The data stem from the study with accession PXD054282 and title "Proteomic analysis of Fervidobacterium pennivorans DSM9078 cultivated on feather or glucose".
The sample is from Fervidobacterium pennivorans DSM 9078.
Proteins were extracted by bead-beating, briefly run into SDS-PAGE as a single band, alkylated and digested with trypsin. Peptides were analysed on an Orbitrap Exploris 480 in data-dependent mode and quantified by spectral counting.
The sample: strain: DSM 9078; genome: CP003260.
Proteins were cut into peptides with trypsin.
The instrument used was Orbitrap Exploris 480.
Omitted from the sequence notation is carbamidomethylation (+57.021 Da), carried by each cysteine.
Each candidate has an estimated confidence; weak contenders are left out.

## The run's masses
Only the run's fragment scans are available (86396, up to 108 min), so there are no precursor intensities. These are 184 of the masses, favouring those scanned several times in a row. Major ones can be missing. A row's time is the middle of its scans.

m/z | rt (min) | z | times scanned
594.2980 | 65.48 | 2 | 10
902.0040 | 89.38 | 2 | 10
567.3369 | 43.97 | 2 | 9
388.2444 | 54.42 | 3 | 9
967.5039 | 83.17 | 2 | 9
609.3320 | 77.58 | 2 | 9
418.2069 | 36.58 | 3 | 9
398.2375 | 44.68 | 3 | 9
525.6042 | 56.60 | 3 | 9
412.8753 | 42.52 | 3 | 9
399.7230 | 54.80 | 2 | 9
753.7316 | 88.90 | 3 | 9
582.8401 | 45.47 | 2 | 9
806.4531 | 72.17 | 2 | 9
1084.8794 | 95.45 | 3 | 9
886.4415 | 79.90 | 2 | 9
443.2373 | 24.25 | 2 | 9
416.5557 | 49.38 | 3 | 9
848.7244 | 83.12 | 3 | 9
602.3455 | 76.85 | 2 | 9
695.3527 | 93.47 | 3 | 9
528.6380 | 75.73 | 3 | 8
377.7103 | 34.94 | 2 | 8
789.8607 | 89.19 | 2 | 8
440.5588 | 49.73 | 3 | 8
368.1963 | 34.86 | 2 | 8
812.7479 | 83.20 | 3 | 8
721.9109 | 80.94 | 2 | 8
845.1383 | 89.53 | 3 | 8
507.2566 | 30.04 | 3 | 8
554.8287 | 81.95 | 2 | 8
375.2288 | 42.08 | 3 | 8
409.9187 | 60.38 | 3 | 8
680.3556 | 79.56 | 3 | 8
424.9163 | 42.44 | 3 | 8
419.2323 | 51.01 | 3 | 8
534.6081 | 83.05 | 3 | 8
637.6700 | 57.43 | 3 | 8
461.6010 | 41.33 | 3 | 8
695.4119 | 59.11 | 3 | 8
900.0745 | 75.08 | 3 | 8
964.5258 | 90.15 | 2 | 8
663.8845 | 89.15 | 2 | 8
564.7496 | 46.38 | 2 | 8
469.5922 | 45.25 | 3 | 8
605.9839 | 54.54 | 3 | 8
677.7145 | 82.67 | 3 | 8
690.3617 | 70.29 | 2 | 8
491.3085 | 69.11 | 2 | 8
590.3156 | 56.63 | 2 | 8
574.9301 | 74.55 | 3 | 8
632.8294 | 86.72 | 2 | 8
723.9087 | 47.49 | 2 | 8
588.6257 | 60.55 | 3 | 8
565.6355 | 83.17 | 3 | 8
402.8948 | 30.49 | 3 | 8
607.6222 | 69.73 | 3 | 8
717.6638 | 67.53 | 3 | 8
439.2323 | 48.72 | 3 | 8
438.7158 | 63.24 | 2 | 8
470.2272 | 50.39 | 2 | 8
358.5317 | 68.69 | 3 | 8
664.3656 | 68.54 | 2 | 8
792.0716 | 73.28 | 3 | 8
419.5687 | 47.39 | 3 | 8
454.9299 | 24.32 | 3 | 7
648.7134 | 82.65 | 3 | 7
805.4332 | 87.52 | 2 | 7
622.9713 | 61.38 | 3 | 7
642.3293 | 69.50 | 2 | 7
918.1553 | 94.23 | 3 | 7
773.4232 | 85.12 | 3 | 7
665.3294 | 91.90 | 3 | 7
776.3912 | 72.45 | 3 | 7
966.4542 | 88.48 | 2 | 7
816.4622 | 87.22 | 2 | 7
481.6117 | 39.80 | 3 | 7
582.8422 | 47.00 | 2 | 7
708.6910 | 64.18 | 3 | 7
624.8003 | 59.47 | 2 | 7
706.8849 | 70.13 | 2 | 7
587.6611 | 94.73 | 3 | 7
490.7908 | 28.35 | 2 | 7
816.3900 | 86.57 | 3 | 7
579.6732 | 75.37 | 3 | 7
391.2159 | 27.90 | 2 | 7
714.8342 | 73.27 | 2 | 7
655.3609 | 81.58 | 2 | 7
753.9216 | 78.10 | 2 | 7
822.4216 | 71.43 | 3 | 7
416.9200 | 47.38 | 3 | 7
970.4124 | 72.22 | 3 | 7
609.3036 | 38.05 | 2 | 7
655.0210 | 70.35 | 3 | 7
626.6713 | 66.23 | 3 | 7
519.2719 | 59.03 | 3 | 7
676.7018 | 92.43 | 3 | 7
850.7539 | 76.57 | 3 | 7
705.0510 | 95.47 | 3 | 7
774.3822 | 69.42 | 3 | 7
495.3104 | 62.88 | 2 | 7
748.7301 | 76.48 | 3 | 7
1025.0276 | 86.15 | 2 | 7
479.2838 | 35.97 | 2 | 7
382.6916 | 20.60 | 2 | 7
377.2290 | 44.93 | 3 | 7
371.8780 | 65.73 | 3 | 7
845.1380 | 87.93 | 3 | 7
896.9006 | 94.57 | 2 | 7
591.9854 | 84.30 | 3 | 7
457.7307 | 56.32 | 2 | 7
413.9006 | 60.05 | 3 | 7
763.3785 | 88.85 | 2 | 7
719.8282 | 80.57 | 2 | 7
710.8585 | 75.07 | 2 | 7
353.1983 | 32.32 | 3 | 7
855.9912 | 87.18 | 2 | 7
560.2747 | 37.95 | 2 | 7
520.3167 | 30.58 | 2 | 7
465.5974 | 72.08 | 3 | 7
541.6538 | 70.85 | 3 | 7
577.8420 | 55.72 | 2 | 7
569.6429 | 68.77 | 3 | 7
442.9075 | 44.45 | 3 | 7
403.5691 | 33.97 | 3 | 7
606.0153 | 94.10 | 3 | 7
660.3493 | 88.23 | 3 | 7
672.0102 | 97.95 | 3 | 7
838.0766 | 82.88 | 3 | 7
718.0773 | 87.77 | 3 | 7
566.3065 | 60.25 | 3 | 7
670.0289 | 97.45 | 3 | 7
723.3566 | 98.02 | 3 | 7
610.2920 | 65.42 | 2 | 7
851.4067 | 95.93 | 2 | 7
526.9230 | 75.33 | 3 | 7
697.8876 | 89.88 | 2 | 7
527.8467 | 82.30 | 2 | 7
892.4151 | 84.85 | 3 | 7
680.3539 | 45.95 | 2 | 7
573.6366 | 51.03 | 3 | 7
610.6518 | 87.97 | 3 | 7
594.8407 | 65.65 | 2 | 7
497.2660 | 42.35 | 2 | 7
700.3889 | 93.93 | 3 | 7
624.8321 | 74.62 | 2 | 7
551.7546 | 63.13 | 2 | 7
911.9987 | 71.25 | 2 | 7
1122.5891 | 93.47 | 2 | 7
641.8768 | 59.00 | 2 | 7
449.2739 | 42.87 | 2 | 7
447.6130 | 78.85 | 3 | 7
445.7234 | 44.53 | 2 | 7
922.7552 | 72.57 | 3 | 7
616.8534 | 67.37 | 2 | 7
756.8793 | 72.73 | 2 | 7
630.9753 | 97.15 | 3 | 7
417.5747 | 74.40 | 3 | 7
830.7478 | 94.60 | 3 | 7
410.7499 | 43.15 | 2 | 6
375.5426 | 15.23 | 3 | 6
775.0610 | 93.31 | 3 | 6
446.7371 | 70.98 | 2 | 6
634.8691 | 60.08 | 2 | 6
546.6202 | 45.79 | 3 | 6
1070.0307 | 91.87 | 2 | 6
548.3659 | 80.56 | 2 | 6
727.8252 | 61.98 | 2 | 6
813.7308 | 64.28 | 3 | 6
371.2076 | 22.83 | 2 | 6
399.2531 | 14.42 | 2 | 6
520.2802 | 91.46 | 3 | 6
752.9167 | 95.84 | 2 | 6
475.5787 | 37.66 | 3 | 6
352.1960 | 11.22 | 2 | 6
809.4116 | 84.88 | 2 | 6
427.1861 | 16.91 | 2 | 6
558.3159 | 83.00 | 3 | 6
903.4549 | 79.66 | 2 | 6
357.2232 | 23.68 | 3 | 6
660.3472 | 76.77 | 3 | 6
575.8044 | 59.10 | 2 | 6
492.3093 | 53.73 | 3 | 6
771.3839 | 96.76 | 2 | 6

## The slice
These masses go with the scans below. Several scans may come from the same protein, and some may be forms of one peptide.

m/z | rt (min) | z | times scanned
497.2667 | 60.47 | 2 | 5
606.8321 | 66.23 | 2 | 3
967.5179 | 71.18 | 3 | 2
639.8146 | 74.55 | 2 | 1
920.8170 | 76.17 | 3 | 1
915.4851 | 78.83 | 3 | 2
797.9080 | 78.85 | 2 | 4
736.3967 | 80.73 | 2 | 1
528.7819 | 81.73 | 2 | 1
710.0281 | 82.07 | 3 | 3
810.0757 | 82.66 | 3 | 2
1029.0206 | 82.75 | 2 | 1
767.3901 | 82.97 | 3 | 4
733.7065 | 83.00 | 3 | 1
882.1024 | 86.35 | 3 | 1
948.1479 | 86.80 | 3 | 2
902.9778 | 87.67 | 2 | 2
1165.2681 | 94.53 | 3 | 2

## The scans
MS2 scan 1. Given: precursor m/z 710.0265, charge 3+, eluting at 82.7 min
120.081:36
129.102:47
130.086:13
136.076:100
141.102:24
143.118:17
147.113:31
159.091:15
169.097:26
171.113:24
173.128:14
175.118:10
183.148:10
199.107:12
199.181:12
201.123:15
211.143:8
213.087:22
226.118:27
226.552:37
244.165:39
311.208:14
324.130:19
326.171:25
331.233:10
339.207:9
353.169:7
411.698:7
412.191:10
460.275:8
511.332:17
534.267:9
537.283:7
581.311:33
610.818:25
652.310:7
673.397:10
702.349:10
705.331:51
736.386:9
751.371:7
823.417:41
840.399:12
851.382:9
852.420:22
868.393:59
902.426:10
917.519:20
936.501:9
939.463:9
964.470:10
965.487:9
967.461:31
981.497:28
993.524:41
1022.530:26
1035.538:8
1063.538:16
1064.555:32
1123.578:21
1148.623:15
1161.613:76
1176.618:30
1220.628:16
Labelled peaks:
- 147.113: y1 +K
- 331.233: y3 +AL
- 460.275: y4 +E
- 736.386: y6 +FE
- 823.417: y7 +S
- 936.501: y8 +I
- 993.524: y9 +G
- 1064.555: y10 +A
- 1161.613: y11 +P
- 581.311: y11++
- 324.130: b3 +AHD
- 534.267: b5 +PL
- 705.331: b7 +NG
- 353.169: b7++
- 868.393: b8 +Y
- 967.461: b9 +V
- 129.102: y1-H2O
- 130.086: y1-NH3
- 840.399: a8
- 939.463: a9
- 141.102: int. PA-CO
- 143.118: int. GI-CO
- 169.097: int. PA
- 171.113: int. GI
- 173.128: int. IS-CO
- 183.148: int. PL-CO
- 201.123: int. IS
- 211.143: int. PL
- 213.087: int. DP
- 226.118: int. PAG
- 326.171: int. DPL
- 120.081: imm(F)
- 136.076: imm(Y)
Best hit: AHDPLNGYVPAGISFEEALK (firm, 99%)

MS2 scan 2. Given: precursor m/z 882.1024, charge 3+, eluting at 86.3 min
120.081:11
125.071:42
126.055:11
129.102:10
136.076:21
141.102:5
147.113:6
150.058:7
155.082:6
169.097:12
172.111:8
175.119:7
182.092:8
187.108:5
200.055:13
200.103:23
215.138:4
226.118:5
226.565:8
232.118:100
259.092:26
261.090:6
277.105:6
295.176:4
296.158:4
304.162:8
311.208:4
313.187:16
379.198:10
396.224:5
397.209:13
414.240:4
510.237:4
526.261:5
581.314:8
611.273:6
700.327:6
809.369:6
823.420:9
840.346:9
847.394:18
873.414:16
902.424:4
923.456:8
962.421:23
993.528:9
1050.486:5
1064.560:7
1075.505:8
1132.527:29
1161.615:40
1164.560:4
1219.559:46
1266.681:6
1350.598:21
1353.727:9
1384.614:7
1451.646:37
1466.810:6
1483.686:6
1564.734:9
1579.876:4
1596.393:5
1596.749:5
Relative to scan 1, the neutral mass is about 516.23 Da heavier. Recurring here: scan 1's y1, y7, y9, y10, y11 and y11++. Shifted by that mass, divided by the ion's charge: scan 1's b3 to 840.346 (b8 here), b5 to 1050.486 (b10 here), b7++ to 611.273 (b12++ here), b8 to 1384.614 (b13 here), b9 to 1483.686 (b14 here).
Labelled peaks:
- 147.113: y1 +K
- 823.420: y7
- 993.528: y9 +GI
- 1064.560: y10 +A
- 1161.615: y11 +P
- 581.314: y11++
- 840.346: b8
- 1050.486: b10 +PL
- 611.273: b12++ +NG
- 1384.614: b13 +Y
- 1483.686: b14 +V
- 129.102: y1-H2O
- 902.424: b18-H2O++
- 120.081: imm(F)
- 136.076: imm(Y)
Best hit: TDQTAAHDPLNGYVPAGISFEEALK (good, 90%)

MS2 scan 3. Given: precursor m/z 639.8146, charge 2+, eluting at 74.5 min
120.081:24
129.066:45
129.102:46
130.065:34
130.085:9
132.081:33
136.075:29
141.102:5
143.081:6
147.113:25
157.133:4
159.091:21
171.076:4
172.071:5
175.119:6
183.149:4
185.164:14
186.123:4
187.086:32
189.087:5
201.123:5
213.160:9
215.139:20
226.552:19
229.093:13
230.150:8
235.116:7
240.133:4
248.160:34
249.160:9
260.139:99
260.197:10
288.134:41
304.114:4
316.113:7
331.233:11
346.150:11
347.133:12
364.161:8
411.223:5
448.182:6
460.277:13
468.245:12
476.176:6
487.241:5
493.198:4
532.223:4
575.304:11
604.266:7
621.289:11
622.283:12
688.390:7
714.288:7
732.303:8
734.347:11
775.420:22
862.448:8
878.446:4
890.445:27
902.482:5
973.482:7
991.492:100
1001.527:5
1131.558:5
Labelled peaks:
- 147.113: y1 +K
- 260.197: y2 +L
- 331.233: y3 +A
- 460.277: y4 +E
- 575.304: y5 +D
- 688.390: y6 +L
- 775.420: y7 +S
- 890.445: y8 +D
- 991.492: y9 +T
- 288.134: b2 +TW
- 129.102: y1-H2O
- 130.085: y1-NH3
- 973.482: y9-H2O
- 487.241: y9-H2O++
- 260.139: a2
- 201.123: int. SL
- 304.114: int. TDS
- 316.113: int. DEA
- 159.091: imm(W)
Best hit: TWTDSLDEALK (firm, 99%)

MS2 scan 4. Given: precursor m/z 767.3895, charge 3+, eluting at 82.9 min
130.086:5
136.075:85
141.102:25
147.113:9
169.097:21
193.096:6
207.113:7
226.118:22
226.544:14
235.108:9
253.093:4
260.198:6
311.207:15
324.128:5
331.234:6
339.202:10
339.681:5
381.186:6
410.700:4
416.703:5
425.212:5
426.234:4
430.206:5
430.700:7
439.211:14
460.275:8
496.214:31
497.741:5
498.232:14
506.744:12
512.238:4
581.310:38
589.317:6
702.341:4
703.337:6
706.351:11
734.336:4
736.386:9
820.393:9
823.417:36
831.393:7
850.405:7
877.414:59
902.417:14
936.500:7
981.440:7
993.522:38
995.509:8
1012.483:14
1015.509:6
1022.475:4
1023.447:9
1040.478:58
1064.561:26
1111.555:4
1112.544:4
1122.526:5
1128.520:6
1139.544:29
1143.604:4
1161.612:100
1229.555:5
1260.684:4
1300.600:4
Compared with scan 1, this peptide measures about 172.09 Da heavier. Shared peaks include that scan's y4, y6, y7, y8, y9, y10, y11 and y11++. Shifted by that mass, divided by the ion's charge: that scan's b3 to 496.214 (b5 here), b5 to 706.351 (b7 here), b7 to 877.414 (b9 here), b7++ to 439.211 (b9++ here), b8 to 1040.478 (b10 here).
Labelled peaks:
- 147.113: y1 +K
- 260.198: y2 +L
- 331.234: y3 +A
- 460.275: y4 +E
- 589.317: y5 +E
- 736.386: y6 +F
- 823.417: y7 +S
- 936.500: y8 +I
- 993.522: y9 +G
- 1064.561: y10 +A
- 1161.612: y11 +P
- 581.310: y11++
- 1260.684: y12 +V
- 381.186: b4
- 496.214: b5 +D
- 706.351: b7 +PL
- 820.393: b8 +N
- 410.700: b8++
- 877.414: b9 +G
- 439.211: b9++
- 1040.478: b10 +Y
- 1139.544: b11 +V
- 130.086: y1-NH3
- 1143.604: y11-H2O
- 226.118: b3-H2O
- 430.206: b9-H2O++
- 430.700: b9-NH3++
- 1022.475: b10-H2O
- 1023.447: b10-NH3
- 1122.526: b11-NH3
- 1012.483: a10
- 1111.555: a11
- 141.102: int. PA-CO
- 169.097: int. PA
- 207.113: int. SF-CO
- 235.108: int. SF
- 253.093: int. HD
- 324.128: int. AHD
- 339.202: int. PAGI
- 426.234: int. PAGIS
- 136.075: imm(Y)
Best hit: TAAHDPLNGYVPAGISFEEALK (firm, 99%)

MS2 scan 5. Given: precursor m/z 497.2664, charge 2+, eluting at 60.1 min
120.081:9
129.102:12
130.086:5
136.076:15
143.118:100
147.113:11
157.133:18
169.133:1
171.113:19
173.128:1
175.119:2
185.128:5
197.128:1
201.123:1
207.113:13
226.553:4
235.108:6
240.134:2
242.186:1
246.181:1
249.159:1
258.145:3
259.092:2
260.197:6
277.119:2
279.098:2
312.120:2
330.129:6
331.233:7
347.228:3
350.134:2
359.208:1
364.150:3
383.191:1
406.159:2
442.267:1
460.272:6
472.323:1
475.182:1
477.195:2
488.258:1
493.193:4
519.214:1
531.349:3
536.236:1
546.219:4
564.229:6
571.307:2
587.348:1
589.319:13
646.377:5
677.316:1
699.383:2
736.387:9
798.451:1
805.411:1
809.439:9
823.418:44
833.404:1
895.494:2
Against scan 1, the neutral mass is about 1134.54 Da lighter. Shared peaks include scan 1's y1, y3, y4, y6 and y7.
Labelled peaks:
- 147.113: y1 +K
- 260.197: y2 +L
- 331.233: y3 +A
- 460.272: y4 +E
- 589.319: y5 +E
- 736.387: y6 +F
- 823.418: y7 +S
- 171.113: b2 +GI
- 258.145: b3 +S
- 129.102: y1-H2O
- 130.086: y1-NH3
- 242.186: y2-H2O
- 442.267: y4-H2O
- 571.307: y5-H2O
- 805.411: y7-H2O
- 240.134: b3-H2O
- 143.118: a2
- 488.258: parent-H2O++
- 157.133: int. AL-CO
- 173.128: int. IS-CO
- 185.128: int. AL
- 201.123: int. IS
- 207.113: int. SF-CO
- 235.108: int. SF
- 259.092: int. EE
- 277.119: int. FE
- 312.120: int. EEA-H2O
- 330.129: int. EEA
- 364.150: int. SFE
- 406.159: int. FEE
- 477.195: int. FEEA
- 493.193: int. SFEE
- 120.081: imm(F)
Best hit: GISFEEALK (firm, 99%)

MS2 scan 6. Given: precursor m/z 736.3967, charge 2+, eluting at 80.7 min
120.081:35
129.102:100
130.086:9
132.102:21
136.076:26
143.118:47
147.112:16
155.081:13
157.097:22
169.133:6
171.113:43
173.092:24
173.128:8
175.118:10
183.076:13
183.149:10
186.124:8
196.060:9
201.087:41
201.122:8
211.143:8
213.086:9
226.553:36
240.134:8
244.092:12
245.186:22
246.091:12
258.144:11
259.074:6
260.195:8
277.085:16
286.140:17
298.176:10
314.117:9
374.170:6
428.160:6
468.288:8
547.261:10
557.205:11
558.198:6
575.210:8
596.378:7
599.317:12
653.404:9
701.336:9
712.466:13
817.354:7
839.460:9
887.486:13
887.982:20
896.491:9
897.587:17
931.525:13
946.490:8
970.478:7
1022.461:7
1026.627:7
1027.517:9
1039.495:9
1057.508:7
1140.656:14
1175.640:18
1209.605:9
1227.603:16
Labelled peaks:
- 132.102: y1 +L
- 245.186: y2 +L
- 712.466: y7
- 897.587: y9 +GK
- 1026.627: y10 +E
- 1140.656: y11 +N
- 201.087: b2 +EA
- 575.210: b5 +MNE
- 970.478: b9
- 1057.508: b10 +S
- 1227.603: b12 +IG
- 183.076: b2-H2O
- 314.117: b3-H2O
- 428.160: b4-H2O
- 557.205: b5-H2O
- 1039.495: b10-H2O
- 1209.605: b12-H2O
- 173.092: a2
- 240.134: int. SIG-H2O
- 258.144: int. SIG
- 298.176: int. PLS
Best hit: EAMNEGKPLSIGLL (firm, 99%)

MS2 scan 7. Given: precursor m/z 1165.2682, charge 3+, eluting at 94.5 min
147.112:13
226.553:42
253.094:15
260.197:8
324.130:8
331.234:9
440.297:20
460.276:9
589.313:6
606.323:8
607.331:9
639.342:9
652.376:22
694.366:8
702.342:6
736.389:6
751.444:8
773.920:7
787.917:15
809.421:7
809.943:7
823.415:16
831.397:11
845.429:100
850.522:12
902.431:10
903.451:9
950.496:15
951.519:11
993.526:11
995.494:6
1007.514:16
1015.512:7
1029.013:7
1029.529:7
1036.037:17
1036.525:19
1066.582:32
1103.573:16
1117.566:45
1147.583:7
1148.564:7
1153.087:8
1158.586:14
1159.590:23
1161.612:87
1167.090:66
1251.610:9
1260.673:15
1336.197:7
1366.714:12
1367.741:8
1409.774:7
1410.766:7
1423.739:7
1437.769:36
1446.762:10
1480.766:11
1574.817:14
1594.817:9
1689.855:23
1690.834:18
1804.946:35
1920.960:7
Against scan 2, the neutral mass is about 849.50 Da heavier. Recurring here: scan 2's y1, y7, y9 and y11. Moved by the same mass, divided by the ion's charge: that scan's b8 to 1689.855 (b16 here), b12++ to 1036.037 (b20++ here).
Labelled peaks:
- 147.112: y1 +K
- 260.197: y2 +L
- 331.234: y3 +A
- 460.276: y4 +E
- 589.313: y5 +E
- 736.389: y6 +F
- 823.415: y7 +S
- 993.526: y9 +GI
- 1161.612: y11 +PA
- 1260.673: y12 +V
- 1423.739: y13 +Y
- 1480.766: y14 +G
- 1594.817: y15 +N
- 1804.946: y17 +PL
- 1029.013: y19++ +HD
- 440.297: b4
- 652.376: b6 +PD
- 751.444: b7 +V
- 850.522: b8 +V
- 1066.582: b10 +TD
- 1366.714: b13 +QTA
- 1437.769: b14 +A
- 1574.817: b15 +H
- 787.917: b15++
- 1689.855: b16 +D
- 845.429: b16++
- 950.496: b18++ +PL
- 1007.514: b19++ +N
- 1036.037: b20++ +G
- 1117.566: b21++ +Y
- 1167.090: b22++ +V
- 1336.197: b26++
- 639.342: b12-H2O++
- 1158.586: b22-NH3++
- 1409.774: a14
- 1159.590: parent-NH3+++
- 253.094: int. HD
- 324.130: int. AHD
- 1410.766: a14 M+1
Best hit: RGIIPDVVTDQTAAHDPLNGYVPAGISFEEALK (firm, 99%)

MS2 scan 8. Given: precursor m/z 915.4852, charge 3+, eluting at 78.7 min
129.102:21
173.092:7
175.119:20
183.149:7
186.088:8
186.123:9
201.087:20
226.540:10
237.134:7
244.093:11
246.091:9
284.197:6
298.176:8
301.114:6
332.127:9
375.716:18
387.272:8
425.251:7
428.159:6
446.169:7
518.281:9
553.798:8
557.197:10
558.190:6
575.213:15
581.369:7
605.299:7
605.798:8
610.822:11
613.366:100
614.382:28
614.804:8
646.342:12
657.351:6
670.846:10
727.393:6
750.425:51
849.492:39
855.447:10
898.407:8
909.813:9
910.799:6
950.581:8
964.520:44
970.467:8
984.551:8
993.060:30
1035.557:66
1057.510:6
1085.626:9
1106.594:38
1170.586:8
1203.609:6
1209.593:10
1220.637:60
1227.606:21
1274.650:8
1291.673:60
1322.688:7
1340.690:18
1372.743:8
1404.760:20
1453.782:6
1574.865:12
Compared with scan 6, the neutral mass is about 1272.65 Da heavier. Recurring here: that scan's b2, b5, b9 and b12. Moved by the same mass: scan 6's y1 to 1404.760 (y13 here).
Labelled peaks:
- 175.119: y1 +R
- 387.272: y3 +LV
- 613.366: y5 +PE
- 750.425: y6 +H
- 375.716: y6++
- 849.492: y7 +V
- 425.251: y7++
- 964.520: y8 +D
- 1035.557: y9 +A
- 518.281: y9++
- 1106.594: y10 +A
- 553.798: y10++
- 1220.637: y11 +N
- 610.822: y11++
- 1291.673: y12 +A
- 646.342: y12++
- 1404.760: y13 +L
- 1574.865: y15 +GL
- 993.060: y19++
- 1085.626: y21++ +GK
- 201.087: b2 +EA
- 332.127: b3 +M
- 446.169: b4 +N
- 575.213: b5 +E
- 970.467: b9
- 1170.586: b11 +SI
- 1227.606: b12 +G
- 1340.690: b13 +L
- 670.846: b13++
- 1453.782: b14 +L
- 727.393: b14++
- 855.447: b17++ +ANA
- 1203.609: y11-NH3
- 1274.650: y12-NH3
- 984.551: y19-NH3++
- 428.159: b4-H2O
- 557.197: b5-H2O
- 558.190: b5-NH3
- 1209.593: b12-H2O
- 605.299: b12-H2O++
- 605.798: b12-NH3++
- 173.092: a2
- 909.813: parent-NH3+++
- 186.088: int. AN
- 186.123: int. GK
- 237.134: int. VH
- 244.093: int. NE
- 246.091: int. MN
- 284.197: int. IGL
- 298.176: int. PLS
- 301.114: int. NEG
- 581.369: int. PLSIGL
Best hit: EAMNEGKPLSIGLLANAADVHPELVR (firm, 99%)

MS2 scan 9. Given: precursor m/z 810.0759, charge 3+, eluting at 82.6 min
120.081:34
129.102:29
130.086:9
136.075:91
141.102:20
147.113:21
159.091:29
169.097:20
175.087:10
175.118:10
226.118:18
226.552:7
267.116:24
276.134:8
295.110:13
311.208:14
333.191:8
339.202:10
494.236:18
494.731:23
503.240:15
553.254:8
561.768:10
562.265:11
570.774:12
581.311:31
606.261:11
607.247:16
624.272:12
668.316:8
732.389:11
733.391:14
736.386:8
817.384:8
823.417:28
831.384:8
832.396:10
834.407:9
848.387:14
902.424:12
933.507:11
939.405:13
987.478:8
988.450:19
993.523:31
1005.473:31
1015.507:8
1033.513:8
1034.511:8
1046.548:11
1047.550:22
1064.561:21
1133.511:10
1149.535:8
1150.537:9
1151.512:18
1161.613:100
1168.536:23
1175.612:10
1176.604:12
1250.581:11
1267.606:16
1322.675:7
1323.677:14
Against scan 4, this peptide measures about 128.06 Da heavier. The peaks in common include scan 4's y1, y6, y7, y9, y10, y11 and y11++. Moved by the same mass, divided by the ion's charge: that scan's b5 to 624.272 (b6 here), b7 to 834.407 (b8 here), b9 to 1005.473 (b10 here), b9++ to 503.240 (b10++ here), b10 to 1168.536 (b11 here).
Labelled peaks:
- 147.113: y1 +K
- 736.386: y6
- 823.417: y7 +S
- 993.523: y9 +GI
- 1064.561: y10 +A
- 1161.613: y11 +P
- 581.311: y11++
- 624.272: b6
- 834.407: b8 +PL
- 1005.473: b10 +NG
- 503.240: b10++
- 1168.536: b11 +Y
- 1267.606: b12 +V
- 129.102: y1-H2O
- 130.086: y1-NH3
- 1046.548: y10-H2O
- 606.261: b6-H2O
- 607.247: b6-NH3
- 817.384: b8-NH3
- 988.450: b10-NH3
- 494.236: b10-H2O++
- 494.731: b10-NH3++
- 1151.512: b11-NH3
- 1250.581: b12-NH3
- 141.102: int. PA-CO
- 169.097: int. PA
- 226.118: int. PAG
- 339.202: int. PAGI
- 120.081: imm(F)
- 136.075: imm(Y)
Best hit: QTAAHDPLNGYVPAGISFEEALK (good, 90%)

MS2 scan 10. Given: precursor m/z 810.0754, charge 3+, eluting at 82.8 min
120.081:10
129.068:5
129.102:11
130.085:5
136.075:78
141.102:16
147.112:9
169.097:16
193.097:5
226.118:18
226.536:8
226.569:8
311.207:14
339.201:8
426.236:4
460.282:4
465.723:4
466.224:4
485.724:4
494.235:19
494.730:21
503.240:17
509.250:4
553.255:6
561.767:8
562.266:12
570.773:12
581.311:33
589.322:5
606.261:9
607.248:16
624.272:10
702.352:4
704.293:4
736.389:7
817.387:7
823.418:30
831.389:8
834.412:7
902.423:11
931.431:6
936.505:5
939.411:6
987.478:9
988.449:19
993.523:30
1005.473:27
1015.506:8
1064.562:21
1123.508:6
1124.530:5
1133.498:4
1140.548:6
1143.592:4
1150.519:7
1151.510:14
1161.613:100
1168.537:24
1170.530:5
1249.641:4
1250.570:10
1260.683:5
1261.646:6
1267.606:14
Same precursor as scan 9 and at about the same time. Shared peaks include scan 9's b12, y1, y6, y7, y9, y10, y11 and y11++.
Labelled peaks:
- 147.112: y1 +K
- 460.282: y4 +EAL
- 589.322: y5 +E
- 736.389: y6 +F
- 823.418: y7 +S
- 936.505: y8 +I
- 993.523: y9 +G
- 1064.562: y10 +A
- 1161.613: y11 +P
- 581.311: y11++
- 1260.683: y12 +V
- 509.250: b5
- 624.272: b6 +D
- 834.412: b8 +PL
- 1005.473: b10 +NG
- 503.240: b10++
- 1168.537: b11 +Y
- 1267.606: b12 +V
- 129.102: y1-H2O
- 130.085: y1-NH3
- 1143.592: y11-H2O
- 606.261: b6-H2O
- 607.248: b6-NH3
- 704.293: b7-NH3
- 817.387: b8-NH3
- 931.431: b9-NH3
- 465.723: b9-H2O++
- 988.449: b10-NH3
- 494.235: b10-H2O++
- 494.730: b10-NH3++
- 1150.519: b11-H2O
- 1151.510: b11-NH3
- 1250.570: b12-NH3
- 1140.548: a11
- 141.102: int. PA-CO
- 169.097: int. PA
- 226.118: int. PAG
- 339.201: int. PAGI
- 426.236: int. PAGIS
- 120.081: imm(F)
- 136.075: imm(Y)
- 466.224: b9-H2O++ M+1
Best hit: QTAAHDPLNGYVPAGISFEEALK (firm, 99%)

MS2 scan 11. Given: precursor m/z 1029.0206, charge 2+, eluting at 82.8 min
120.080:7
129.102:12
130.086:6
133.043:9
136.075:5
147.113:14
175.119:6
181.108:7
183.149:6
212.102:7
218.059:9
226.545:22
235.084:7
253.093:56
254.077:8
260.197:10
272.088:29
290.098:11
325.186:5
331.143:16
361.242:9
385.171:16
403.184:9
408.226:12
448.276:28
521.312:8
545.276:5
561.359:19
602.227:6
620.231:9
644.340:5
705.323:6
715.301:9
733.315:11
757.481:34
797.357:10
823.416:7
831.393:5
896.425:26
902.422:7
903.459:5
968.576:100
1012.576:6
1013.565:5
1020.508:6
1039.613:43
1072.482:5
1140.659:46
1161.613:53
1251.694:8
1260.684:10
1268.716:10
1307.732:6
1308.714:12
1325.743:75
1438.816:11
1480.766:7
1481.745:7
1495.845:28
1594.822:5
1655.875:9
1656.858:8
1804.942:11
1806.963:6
Against scan 1, this peptide measures about 71.03 Da lighter. The peaks in common include that scan's y1, y7 and y11. Shifted by that mass: scan 1's b3 to 253.093 (b2 here), b8 to 797.357 (b7 here), b9 to 896.425 (b8 here), y3 to 260.197 (y2 here).
Labelled peaks:
- 147.113: y1 +K
- 260.197: y2 +L
- 823.416: y7
- 1161.613: y11
- 1260.684: y12 +V
- 1480.766: y14 +GY
- 1594.822: y15 +N
- 1804.942: y17 +PL
- 253.093: b2 +HD
- 797.357: b7
- 896.425: b8 +V
- 129.102: y1-H2O
- 130.086: y1-NH3
- 235.084: b2-H2O
- 1020.508: parent-NH3++
- 325.186: int. PLN
- 644.340: int. PLNGYV
- 120.080: imm(F)
- 136.075: imm(Y)
Best hit: HDPLNGYVPAGISFEEALK (good, 90%)

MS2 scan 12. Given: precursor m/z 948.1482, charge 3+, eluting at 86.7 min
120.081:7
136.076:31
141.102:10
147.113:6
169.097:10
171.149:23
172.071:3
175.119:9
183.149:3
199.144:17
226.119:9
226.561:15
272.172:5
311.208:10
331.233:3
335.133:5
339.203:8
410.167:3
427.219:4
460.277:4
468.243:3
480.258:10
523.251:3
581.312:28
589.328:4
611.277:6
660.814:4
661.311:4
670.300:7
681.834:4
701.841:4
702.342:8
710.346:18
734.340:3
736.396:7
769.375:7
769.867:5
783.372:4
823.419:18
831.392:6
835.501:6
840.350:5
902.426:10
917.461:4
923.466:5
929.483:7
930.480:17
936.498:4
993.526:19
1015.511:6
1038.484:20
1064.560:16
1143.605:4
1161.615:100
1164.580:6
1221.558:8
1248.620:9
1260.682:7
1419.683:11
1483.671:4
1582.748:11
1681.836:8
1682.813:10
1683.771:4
Relative to scan 2, the neutral mass is about 198.14 Da heavier. Shared peaks include scan 2's y1, y7, y9, y10, y11 and y11++. Shifted by that mass, divided by the ion's charge: scan 2's b8 to 1038.484 (b10 here), b10 to 1248.620 (b12 here), b12++ to 710.346 (b14++ here), b13 to 1582.748 (b15 here).
Labelled peaks:
- 147.113: y1 +K
- 331.233: y3 +AL
- 460.277: y4 +E
- 823.419: y7 +SFE
- 936.498: y8 +I
- 993.526: y9 +G
- 1064.560: y10 +A
- 1161.615: y11 +P
- 581.312: y11++
- 1260.682: y12 +V
- 199.144: b2 +VV
- 923.466: b9
- 1038.484: b10 +D
- 1248.620: b12 +PL
- 681.834: b13++ +N
- 1419.683: b14 +G
- 710.346: b14++
- 1582.748: b15 +Y
- 1143.605: y11-H2O
- 769.375: b8-NH3
- 783.372: b15-NH3++
- 171.149: a2
- 141.102: int. PA-CO
- 169.097: int. PA
- 172.071: int. NG
- 226.119: int. PAG
- 335.133: int. NGY
- 339.203: int. PAGI
- 120.081: imm(F)
- 136.076: imm(Y)
Best hit: VVTDQTAAHDPLNGYVPAGISFEEALK (firm, 99%)

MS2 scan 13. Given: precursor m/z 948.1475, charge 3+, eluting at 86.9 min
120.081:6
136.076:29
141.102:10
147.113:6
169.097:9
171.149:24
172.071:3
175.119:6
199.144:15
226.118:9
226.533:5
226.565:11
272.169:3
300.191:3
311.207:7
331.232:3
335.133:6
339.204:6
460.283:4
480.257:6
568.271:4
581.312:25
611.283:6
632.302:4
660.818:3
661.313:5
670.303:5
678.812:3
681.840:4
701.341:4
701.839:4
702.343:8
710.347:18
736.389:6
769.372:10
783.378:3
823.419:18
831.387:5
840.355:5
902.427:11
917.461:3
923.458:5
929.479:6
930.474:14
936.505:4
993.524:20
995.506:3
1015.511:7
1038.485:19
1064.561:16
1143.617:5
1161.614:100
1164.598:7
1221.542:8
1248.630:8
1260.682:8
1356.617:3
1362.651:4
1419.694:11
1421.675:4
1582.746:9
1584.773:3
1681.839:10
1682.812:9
The same precursor as scan 12 and at about the same time. The peaks in common include that scan's y3, y7, y8, y9, y10, y11, y11++ and y12.
Labelled peaks:
- 147.113: y1 +K
- 331.232: y3 +AL
- 736.389: y6 +FEE
- 823.419: y7 +S
- 936.505: y8 +I
- 993.524: y9 +G
- 1064.561: y10 +A
- 1161.614: y11 +P
- 581.312: y11++
- 1260.682: y12 +V
- 199.144: b2 +VV
- 300.191: b3 +T
- 923.458: b9
- 1038.485: b10 +D
- 568.271: b11++ +P
- 1248.630: b12 +L
- 1362.651: b13 +N
- 681.840: b13++
- 1419.694: b14 +G
- 710.347: b14++
- 1582.746: b15 +Y
- 769.372: b8-NH3
- 701.341: b14-H2O++
- 701.839: b14-NH3++
- 171.149: a2
- 141.102: int. PA-CO
- 169.097: int. PA
- 172.071: int. NG
- 226.118: int. PAG
- 335.133: int. NGY
- 339.204: int. PAGI
- 120.081: imm(F)
- 136.076: imm(Y)
Best hit: VVTDQTAAHDPLNGYVPAGISFEEALK (firm, 99%)

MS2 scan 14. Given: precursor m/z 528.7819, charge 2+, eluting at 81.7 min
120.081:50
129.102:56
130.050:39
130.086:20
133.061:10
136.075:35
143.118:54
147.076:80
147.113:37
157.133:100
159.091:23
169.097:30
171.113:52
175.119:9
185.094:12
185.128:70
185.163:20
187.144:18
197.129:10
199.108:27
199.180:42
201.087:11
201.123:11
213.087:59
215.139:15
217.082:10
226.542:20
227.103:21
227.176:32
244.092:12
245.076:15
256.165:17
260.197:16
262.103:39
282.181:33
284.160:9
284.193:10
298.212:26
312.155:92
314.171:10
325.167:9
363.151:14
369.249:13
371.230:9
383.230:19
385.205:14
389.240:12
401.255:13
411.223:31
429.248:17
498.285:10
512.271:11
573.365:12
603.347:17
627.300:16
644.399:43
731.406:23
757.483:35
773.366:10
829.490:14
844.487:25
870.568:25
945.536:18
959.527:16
Labelled peaks:
- 147.076: y1 +Q
- 262.103: y2 +D
- 363.151: y3 +T
- 773.366: y7
- 171.113: b2 +GI
- 284.193: b3 +I
- 130.050: y1-NH3
- 244.092: y2-H2O
- 245.076: y2-NH3
- 143.118: a2
Best hit: GIIPDVVTDQ (firm, 99%)

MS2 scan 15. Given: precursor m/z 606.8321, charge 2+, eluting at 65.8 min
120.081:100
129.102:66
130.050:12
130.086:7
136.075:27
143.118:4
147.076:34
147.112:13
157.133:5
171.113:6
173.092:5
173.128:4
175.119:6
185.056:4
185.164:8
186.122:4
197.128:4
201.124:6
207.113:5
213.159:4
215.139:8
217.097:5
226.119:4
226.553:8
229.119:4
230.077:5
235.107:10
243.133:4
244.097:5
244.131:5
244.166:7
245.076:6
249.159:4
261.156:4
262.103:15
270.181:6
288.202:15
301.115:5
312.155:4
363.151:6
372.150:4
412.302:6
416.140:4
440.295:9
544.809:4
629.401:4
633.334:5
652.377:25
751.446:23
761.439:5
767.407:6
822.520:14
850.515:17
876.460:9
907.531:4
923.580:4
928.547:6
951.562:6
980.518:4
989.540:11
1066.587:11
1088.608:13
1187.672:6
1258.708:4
Against scan 14, the neutral mass is about 156.10 Da heavier. The peaks in common include scan 14's y1, y2 and y3. Moved by the same mass: scan 14's b3 to 440.295 (b4 here).
Labelled peaks:
- 147.076: y1 +Q
- 262.103: y2 +D
- 363.151: y3 +T
- 440.295: b4
- 652.377: b6 +PD
- 751.446: b7 +V
- 850.515: b8 +V
- 951.562: b9 +T
- 1066.587: b10 +D
- 130.050: y1-NH3
- 245.076: y2-NH3
- 412.302: a4
- 822.520: a8
- 312.155: int. PDV
Best hit: RGIIPDVVTDQ (firm, 99%)

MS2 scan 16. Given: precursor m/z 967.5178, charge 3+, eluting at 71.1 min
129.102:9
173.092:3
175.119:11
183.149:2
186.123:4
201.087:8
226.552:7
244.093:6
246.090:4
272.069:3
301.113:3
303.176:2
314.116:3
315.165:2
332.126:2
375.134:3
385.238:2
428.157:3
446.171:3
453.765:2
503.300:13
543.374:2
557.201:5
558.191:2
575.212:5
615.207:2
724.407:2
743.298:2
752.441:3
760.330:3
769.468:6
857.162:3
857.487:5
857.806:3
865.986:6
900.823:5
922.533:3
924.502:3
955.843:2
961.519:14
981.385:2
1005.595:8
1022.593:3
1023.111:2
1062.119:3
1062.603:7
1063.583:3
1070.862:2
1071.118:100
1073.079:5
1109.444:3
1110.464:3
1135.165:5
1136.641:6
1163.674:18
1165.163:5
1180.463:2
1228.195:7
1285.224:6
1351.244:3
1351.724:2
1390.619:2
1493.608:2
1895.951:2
Relative to scan 8, this peptide measures about 156.10 Da heavier. Recurring here: scan 8's b2, b3, b4, b5 and y1. Shifted by that mass, divided by the ion's charge: scan 8's y3 to 543.374 (y4 here), y5 to 769.468 (y6 here), y6++ to 453.765 (y7++ here), y7 to 1005.595 (y8 here), y7++ to 503.300 (y8++ here).
Labelled peaks:
- 175.119: y1 +R
- 543.374: y4 +LVR
- 769.468: y6 +PE
- 385.238: y6++
- 453.765: y7++ +H
- 1005.595: y8 +V
- 503.300: y8++
- 865.986: y16++
- 922.533: y17++ +I
- 1022.593: y19++ +LS
- 1071.118: y20++ +P
- 1135.165: y21++ +K
- 1163.674: y22++ +G
- 1228.195: y23++ +E
- 1285.224: y24++ +N
- 900.823: y25+++ +M
- 924.502: y26+++ +A
- 201.087: b2 +EA
- 332.126: b3 +M
- 446.171: b4 +N
- 575.212: b5 +E
- 760.330: b7 +GK
- 1895.951: b19
- 752.441: y6-NH3
- 1062.119: y20-H2O++
- 1062.603: y20-NH3++
- 314.116: b3-H2O
- 428.157: b4-H2O
- 557.201: b5-H2O
- 558.191: b5-NH3
- 615.207: b6-NH3
- 743.298: b7-NH3
- 173.092: a2
- 961.519: parent-H2O+++
- 186.123: int. GK
- 244.093: int. NE
- 246.090: int. MN
- 301.113: int. NEG
- 315.165: int. EGK
- 375.134: int. MNE
Best hit: EAMNEGKPLSIGLLANAADVHPELVRR (firm, 99%)

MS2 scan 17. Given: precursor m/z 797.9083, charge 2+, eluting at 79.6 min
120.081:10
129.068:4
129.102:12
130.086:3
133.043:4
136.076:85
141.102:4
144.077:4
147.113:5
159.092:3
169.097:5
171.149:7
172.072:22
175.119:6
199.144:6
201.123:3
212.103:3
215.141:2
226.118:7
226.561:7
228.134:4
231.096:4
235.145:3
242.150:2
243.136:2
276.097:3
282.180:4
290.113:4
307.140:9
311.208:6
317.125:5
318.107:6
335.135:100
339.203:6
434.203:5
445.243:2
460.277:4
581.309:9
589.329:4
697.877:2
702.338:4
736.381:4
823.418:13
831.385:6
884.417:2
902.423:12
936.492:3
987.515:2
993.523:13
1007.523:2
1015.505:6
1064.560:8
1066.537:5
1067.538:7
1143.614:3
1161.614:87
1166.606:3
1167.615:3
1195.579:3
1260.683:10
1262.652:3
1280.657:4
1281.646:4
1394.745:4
Relative to scan 11, this peptide measures about 462.22 Da lighter. Shared peaks include scan 11's y1, y7, y11 and y12. Shifted by that mass: scan 11's b7 to 335.135 (b3 here), b8 to 434.203 (b4 here).
Labelled peaks:
- 147.113: y1 +K
- 460.277: y4 +EAL
- 736.381: y6 +FE
- 823.418: y7 +S
- 993.523: y9 +GI
- 1064.560: y10 +A
- 1161.614: y11 +P
- 581.309: y11++
- 1260.683: y12 +V
- 172.072: b2 +NG
- 335.135: b3 +Y
- 434.203: b4 +V
- 129.102: y1-H2O
- 130.086: y1-NH3
- 317.125: b3-H2O
- 318.107: b3-NH3
- 144.077: a2
- 307.140: a3
- 141.102: int. PA-CO
- 169.097: int. PA
- 201.123: int. IS
- 226.118: int. PAG
- 242.150: int. AGI
- 339.203: int. PAGI
- 120.081: imm(F)
- 136.076: imm(Y)
Best hit: NGYVPAGISFEEALK (firm, 99%)

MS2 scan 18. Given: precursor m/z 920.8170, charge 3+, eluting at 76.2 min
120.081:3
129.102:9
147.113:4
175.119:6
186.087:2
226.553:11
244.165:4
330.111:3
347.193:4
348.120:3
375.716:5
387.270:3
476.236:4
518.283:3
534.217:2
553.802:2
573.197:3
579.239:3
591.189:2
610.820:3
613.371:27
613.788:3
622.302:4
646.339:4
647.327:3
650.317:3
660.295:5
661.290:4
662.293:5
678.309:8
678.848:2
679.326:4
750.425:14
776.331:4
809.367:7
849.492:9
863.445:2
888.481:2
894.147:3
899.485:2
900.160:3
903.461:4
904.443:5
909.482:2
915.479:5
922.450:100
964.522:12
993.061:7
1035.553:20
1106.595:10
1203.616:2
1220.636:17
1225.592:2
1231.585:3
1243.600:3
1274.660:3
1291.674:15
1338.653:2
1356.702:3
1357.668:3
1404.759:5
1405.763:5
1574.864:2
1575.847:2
Relative to scan 8, the neutral mass is about 16.00 Da heavier. The peaks in common include scan 8's y10++, y11, y11++, y12, y12++, y13, y15 and y19++. Moved by the same mass, divided by the ion's charge: scan 8's b3 to 348.120, b12 to 1243.600, b13++ to 678.848, b17++ to 863.445.
Labelled peaks:
- 175.119: y1 +R
- 387.270: y3 +LV
- 613.371: y5 +PE
- 750.425: y6 +H
- 375.716: y6++
- 849.492: y7 +V
- 964.522: y8 +D
- 1035.553: y9 +A
- 518.283: y9++
- 1106.595: y10 +A
- 553.802: y10++
- 1220.636: y11 +N
- 610.820: y11++
- 1291.674: y12 +A
- 646.339: y12++
- 1404.759: y13 +L
- 1574.864: y15 +GL
- 993.061: y19++
- 348.120: b3 +EAM(ox)
- 776.331: b7
- 1243.600: b12
- 622.302: b12++
- 678.848: b13++ +L
- 863.445: b17++
- 1203.616: y11-NH3
- 1274.660: y12-NH3
- 330.111: b3-H2O
- 573.197: b5-H2O
- 1225.592: b12-H2O
- 613.788: b12-NH3++
- 1405.763: b14-CH4SO
- 899.485: parent-CH4SO+++
- 186.087: int. AN
Best hit: EAM(ox)NEGKPLSIGLLANAADVHPELVR (firm, 99%)

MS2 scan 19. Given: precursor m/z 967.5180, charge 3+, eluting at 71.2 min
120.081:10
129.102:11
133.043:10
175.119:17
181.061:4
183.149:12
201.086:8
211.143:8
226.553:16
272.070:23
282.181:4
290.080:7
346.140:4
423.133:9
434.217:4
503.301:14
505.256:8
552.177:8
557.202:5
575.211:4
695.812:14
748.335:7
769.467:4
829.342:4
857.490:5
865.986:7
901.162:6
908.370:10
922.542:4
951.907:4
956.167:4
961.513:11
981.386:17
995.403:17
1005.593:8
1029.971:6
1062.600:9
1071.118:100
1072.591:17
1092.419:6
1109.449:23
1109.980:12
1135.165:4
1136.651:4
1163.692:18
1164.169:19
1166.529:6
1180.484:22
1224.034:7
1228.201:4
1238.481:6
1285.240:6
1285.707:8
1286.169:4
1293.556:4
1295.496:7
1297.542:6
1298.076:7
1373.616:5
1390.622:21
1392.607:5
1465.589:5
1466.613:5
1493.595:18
Same precursor as scan 16 and at about the same time. The peaks in common include that scan's y8, y8++, y16++, y17++, y20++, y21++, y22++ and y23++.
Labelled peaks:
- 175.119: y1 +R
- 769.467: y6
- 1005.593: y8 +VH
- 503.301: y8++
- 865.986: y16++
- 922.542: y17++ +I
- 1071.118: y20++ +PLS
- 1135.165: y21++ +K
- 1163.692: y22++ +G
- 1228.201: y23++ +E
- 201.086: b2 +EA
- 575.211: b5 +MNE
- 1062.600: y20-NH3++
- 557.202: b5-H2O
- 961.513: parent-H2O+++
Best hit: EAMNEGKPLSIGLLANAADVHPELVRR (good, 90%)

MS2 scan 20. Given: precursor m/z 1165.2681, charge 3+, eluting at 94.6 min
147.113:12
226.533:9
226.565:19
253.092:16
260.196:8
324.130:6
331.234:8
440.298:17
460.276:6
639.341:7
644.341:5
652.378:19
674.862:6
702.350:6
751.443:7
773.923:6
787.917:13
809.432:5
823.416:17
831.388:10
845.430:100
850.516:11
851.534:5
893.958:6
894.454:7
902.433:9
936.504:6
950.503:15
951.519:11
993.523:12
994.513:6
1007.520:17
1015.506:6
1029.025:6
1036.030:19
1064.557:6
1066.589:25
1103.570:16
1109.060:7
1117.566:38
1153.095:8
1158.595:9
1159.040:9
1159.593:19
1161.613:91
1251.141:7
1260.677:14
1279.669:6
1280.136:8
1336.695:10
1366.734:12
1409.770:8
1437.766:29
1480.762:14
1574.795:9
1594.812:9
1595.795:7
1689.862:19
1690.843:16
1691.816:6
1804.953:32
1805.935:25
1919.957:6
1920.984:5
Same precursor as scan 7 and at about the same time. The peaks in common include that scan's y7, y9, y11, y12, y14, y15, y17 and y19++.
Labelled peaks:
- 147.113: y1 +K
- 260.196: y2 +L
- 331.234: y3 +A
- 460.276: y4 +E
- 823.416: y7 +SFE
- 936.504: y8 +I
- 993.523: y9 +G
- 1064.557: y10 +A
- 1161.613: y11 +P
- 1260.677: y12 +V
- 1480.762: y14 +GY
- 1594.812: y15 +N
- 1804.953: y17 +PL
- 1919.957: y18 +D
- 1029.025: y19++ +H
- 440.298: b4
- 652.378: b6 +PD
- 751.443: b7 +V
- 850.516: b8 +V
- 1066.589: b10 +TD
- 1366.734: b13 +QTA
- 1437.766: b14 +A
- 787.917: b15++ +H
- 1689.862: b16 +D
- 845.430: b16++
- 893.958: b17++ +P
- 950.503: b18++ +L
- 1007.520: b19++ +N
- 1036.030: b20++ +G
- 1117.566: b21++ +Y
- 1251.141: b24++ +VPA
- 639.341: b12-H2O++
- 674.862: b13-H2O++
- 1109.060: b21-NH3++
- 1409.770: a14
- 1159.593: parent-NH3+++
- 253.092: int. HD
- 324.130: int. AHD
- 644.341: int. PLNGYV
- 894.454: b17++ M+1
Best hit: RGIIPDVVTDQTAAHDPLNGYVPAGISFEEALK (firm, 99%)

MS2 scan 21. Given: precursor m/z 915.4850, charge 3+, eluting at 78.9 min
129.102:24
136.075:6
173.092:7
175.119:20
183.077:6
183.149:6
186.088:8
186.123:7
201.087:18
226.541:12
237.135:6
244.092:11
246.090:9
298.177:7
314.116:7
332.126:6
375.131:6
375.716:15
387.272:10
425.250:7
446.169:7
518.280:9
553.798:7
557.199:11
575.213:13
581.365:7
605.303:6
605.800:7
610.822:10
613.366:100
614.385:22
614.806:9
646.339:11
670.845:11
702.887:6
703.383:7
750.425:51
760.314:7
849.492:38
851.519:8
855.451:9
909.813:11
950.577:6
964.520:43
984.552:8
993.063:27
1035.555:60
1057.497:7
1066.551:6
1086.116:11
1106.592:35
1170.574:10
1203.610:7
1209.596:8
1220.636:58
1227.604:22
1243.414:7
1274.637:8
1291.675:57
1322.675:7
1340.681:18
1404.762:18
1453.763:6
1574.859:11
The same precursor as scan 8 and at about the same time. Shared peaks include scan 8's y10++, y11, y11++, y12, y12++, y13, y15 and y19++.
Labelled peaks:
- 175.119: y1 +R
- 387.272: y3 +LV
- 613.366: y5 +PE
- 750.425: y6 +H
- 375.716: y6++
- 849.492: y7 +V
- 425.250: y7++
- 964.520: y8 +D
- 1035.555: y9 +A
- 518.280: y9++
- 1106.592: y10 +A
- 553.798: y10++
- 1220.636: y11 +N
- 610.822: y11++
- 1291.675: y12 +A
- 646.339: y12++
- 1404.762: y13 +L
- 702.887: y13++
- 1574.859: y15 +GL
- 993.063: y19++
- 201.087: b2 +EA
- 332.126: b3 +M
- 446.169: b4 +N
- 575.213: b5 +E
- 1057.497: b10
- 1170.574: b11 +I
- 1227.604: b12 +G
- 1340.681: b13 +L
- 670.845: b13++
- 1453.763: b14 +L
- 855.451: b17++ +ANA
- 1066.551: b21++
- 298.177: y5-H2O++
- 1203.610: y11-NH3
- 1274.637: y12-NH3
- 984.552: y19-NH3++
- 183.077: b2-H2O
- 314.116: b3-H2O
- 557.199: b5-H2O
- 1209.596: b12-H2O
- 605.303: b12-H2O++
- 1322.675: b13-H2O
- 173.092: a2
- 909.813: parent-NH3+++
- 186.088: int. AN
- 186.123: int. GK
- 237.135: int. VH
- 244.092: int. NE
- 246.090: int. MN
- 375.131: int. MNE
- 581.365: int. PLSIGL
- 605.800: b12-H2O++ M+1
- 703.383: y13++ M+1
Best hit: EAMNEGKPLSIGLLANAADVHPELVR (firm, 99%)

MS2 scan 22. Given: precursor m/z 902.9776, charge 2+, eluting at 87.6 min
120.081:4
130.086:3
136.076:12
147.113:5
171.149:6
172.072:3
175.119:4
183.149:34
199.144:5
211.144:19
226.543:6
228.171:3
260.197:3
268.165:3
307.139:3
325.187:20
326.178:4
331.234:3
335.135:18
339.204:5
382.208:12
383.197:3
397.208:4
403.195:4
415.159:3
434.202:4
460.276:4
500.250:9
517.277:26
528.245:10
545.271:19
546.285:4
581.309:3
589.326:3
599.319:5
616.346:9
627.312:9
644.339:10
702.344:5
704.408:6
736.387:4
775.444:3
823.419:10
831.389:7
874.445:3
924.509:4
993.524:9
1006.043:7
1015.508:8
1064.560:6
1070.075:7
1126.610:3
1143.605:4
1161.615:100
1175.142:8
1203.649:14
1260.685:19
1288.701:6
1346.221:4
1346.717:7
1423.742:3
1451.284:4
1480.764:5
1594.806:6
Relative to scan 17, this peptide measures about 210.14 Da heavier. Recurring here: that scan's y4, y6, y7, y9, y10, y11, y11++ and y12. Moved by the same mass: scan 17's b2 to 382.208 (b4 here), b3 to 545.271 (b5 here), b4 to 644.339 (b6 here).
Labelled peaks:
- 147.113: y1 +K
- 260.197: y2 +L
- 331.234: y3 +A
- 460.276: y4 +E
- 736.387: y6 +FE
- 823.419: y7 +S
- 993.524: y9 +GI
- 1064.560: y10 +A
- 1161.615: y11 +P
- 581.309: y11++
- 1260.685: y12 +V
- 1423.742: y13 +Y
- 1480.764: y14 +G
- 1594.806: y15 +N
- 211.144: b2 +PL
- 325.187: b3 +N
- 382.208: b4 +G
- 545.271: b5 +Y
- 644.339: b6 +V
- 130.086: y1-NH3
- 1143.605: y11-H2O
- 528.245: b5-NH3
- 627.312: b6-NH3
- 183.149: a2
- 517.277: a5
- 616.346: a6
- 172.072: int. NG
- 268.165: int. VPA
- 335.135: int. NGY
- 339.204: int. PAGI
- 434.202: int. NGYV
- 120.081: imm(F)
- 136.076: imm(Y)
Best hit: PLNGYVPAGISFEEALK (firm, 99%)

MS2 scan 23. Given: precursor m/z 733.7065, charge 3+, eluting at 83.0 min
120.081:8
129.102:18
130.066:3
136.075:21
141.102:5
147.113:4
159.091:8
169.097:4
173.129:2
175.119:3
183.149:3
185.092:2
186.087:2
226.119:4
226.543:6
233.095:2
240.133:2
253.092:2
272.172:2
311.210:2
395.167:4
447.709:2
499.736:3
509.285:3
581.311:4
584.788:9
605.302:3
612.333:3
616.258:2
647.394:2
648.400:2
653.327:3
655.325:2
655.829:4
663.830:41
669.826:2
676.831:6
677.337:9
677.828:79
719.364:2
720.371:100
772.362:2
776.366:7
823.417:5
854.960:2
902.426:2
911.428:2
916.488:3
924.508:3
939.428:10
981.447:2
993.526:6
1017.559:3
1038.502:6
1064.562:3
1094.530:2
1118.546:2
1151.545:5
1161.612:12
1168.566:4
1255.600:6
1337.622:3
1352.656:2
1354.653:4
Against scan 1, the neutral mass is about 71.04 Da heavier. The peaks in common include scan 1's y1, y7, y9, y10, y11 and y11++. Moved by the same mass: scan 1's b3 to 395.167 (b4 here), b5 to 605.302 (b6 here), b7 to 776.366 (b8 here), b8 to 939.428 (b9 here), b9 to 1038.502 (b10 here).
Labelled peaks:
- 147.113: y1 +K
- 823.417: y7
- 993.526: y9 +GI
- 1064.562: y10 +A
- 1161.612: y11 +P
- 581.311: y11++
- 395.167: b4
- 605.302: b6 +PL
- 776.366: b8 +NG
- 939.428: b9 +Y
- 1038.502: b10 +V
- 129.102: y1-H2O
- 719.364: y6-NH3
- 120.081: imm(F)
- 136.075: imm(Y)
Best hit: AAHDPLNGYVPAGISFEEALK (good, 90%)

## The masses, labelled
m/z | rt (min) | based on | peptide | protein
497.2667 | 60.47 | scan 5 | GISFEEALK | hutU
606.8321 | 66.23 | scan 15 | RGIIPDVVTDQ | hutU
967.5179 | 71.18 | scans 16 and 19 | EAMNEGKPLSIGLLANAADVHPELVRR | hutU
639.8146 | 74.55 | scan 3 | TWTDSLDEALK | hutU
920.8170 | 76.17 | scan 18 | EAM(ox)NEGKPLSIGLLANAADVHPELVR | hutU
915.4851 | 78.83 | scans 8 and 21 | EAMNEGKPLSIGLLANAADVHPELVR | hutU
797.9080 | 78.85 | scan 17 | NGYVPAGISFEEALK | hutU
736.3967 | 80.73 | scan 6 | EAMNEGKPLSIGLL | hutU
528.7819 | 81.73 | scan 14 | GIIPDVVTDQ | hutU
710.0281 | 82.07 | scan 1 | AHDPLNGYVPAGISFEEALK | hutU
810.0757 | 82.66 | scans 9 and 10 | QTAAHDPLNGYVPAGISFEEALK | hutU
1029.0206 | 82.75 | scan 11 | HDPLNGYVPAGISFEEALK | hutU
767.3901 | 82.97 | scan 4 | TAAHDPLNGYVPAGISFEEALK | hutU
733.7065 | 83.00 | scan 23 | AAHDPLNGYVPAGISFEEALK | hutU
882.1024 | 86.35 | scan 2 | TDQTAAHDPLNGYVPAGISFEEALK | hutU
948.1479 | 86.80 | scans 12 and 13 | VVTDQTAAHDPLNGYVPAGISFEEALK | hutU
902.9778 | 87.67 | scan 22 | PLNGYVPAGISFEEALK | hutU
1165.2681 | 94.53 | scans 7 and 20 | RGIIPDVVTDQTAAHDPLNGYVPAGISFEEALK | hutU

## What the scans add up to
- Scans 1, 2, 3, 4, 5, 6, 7, 8, 9, 10, 11, 12, 13, 14, 15, 16, 17, 18, 19, 20, 21, 22 and 23: 17 peptides of Urocanate hydratase (hutU, H9UEG2). These scans cover residues 207-217 and 221-279 of its 551 residues.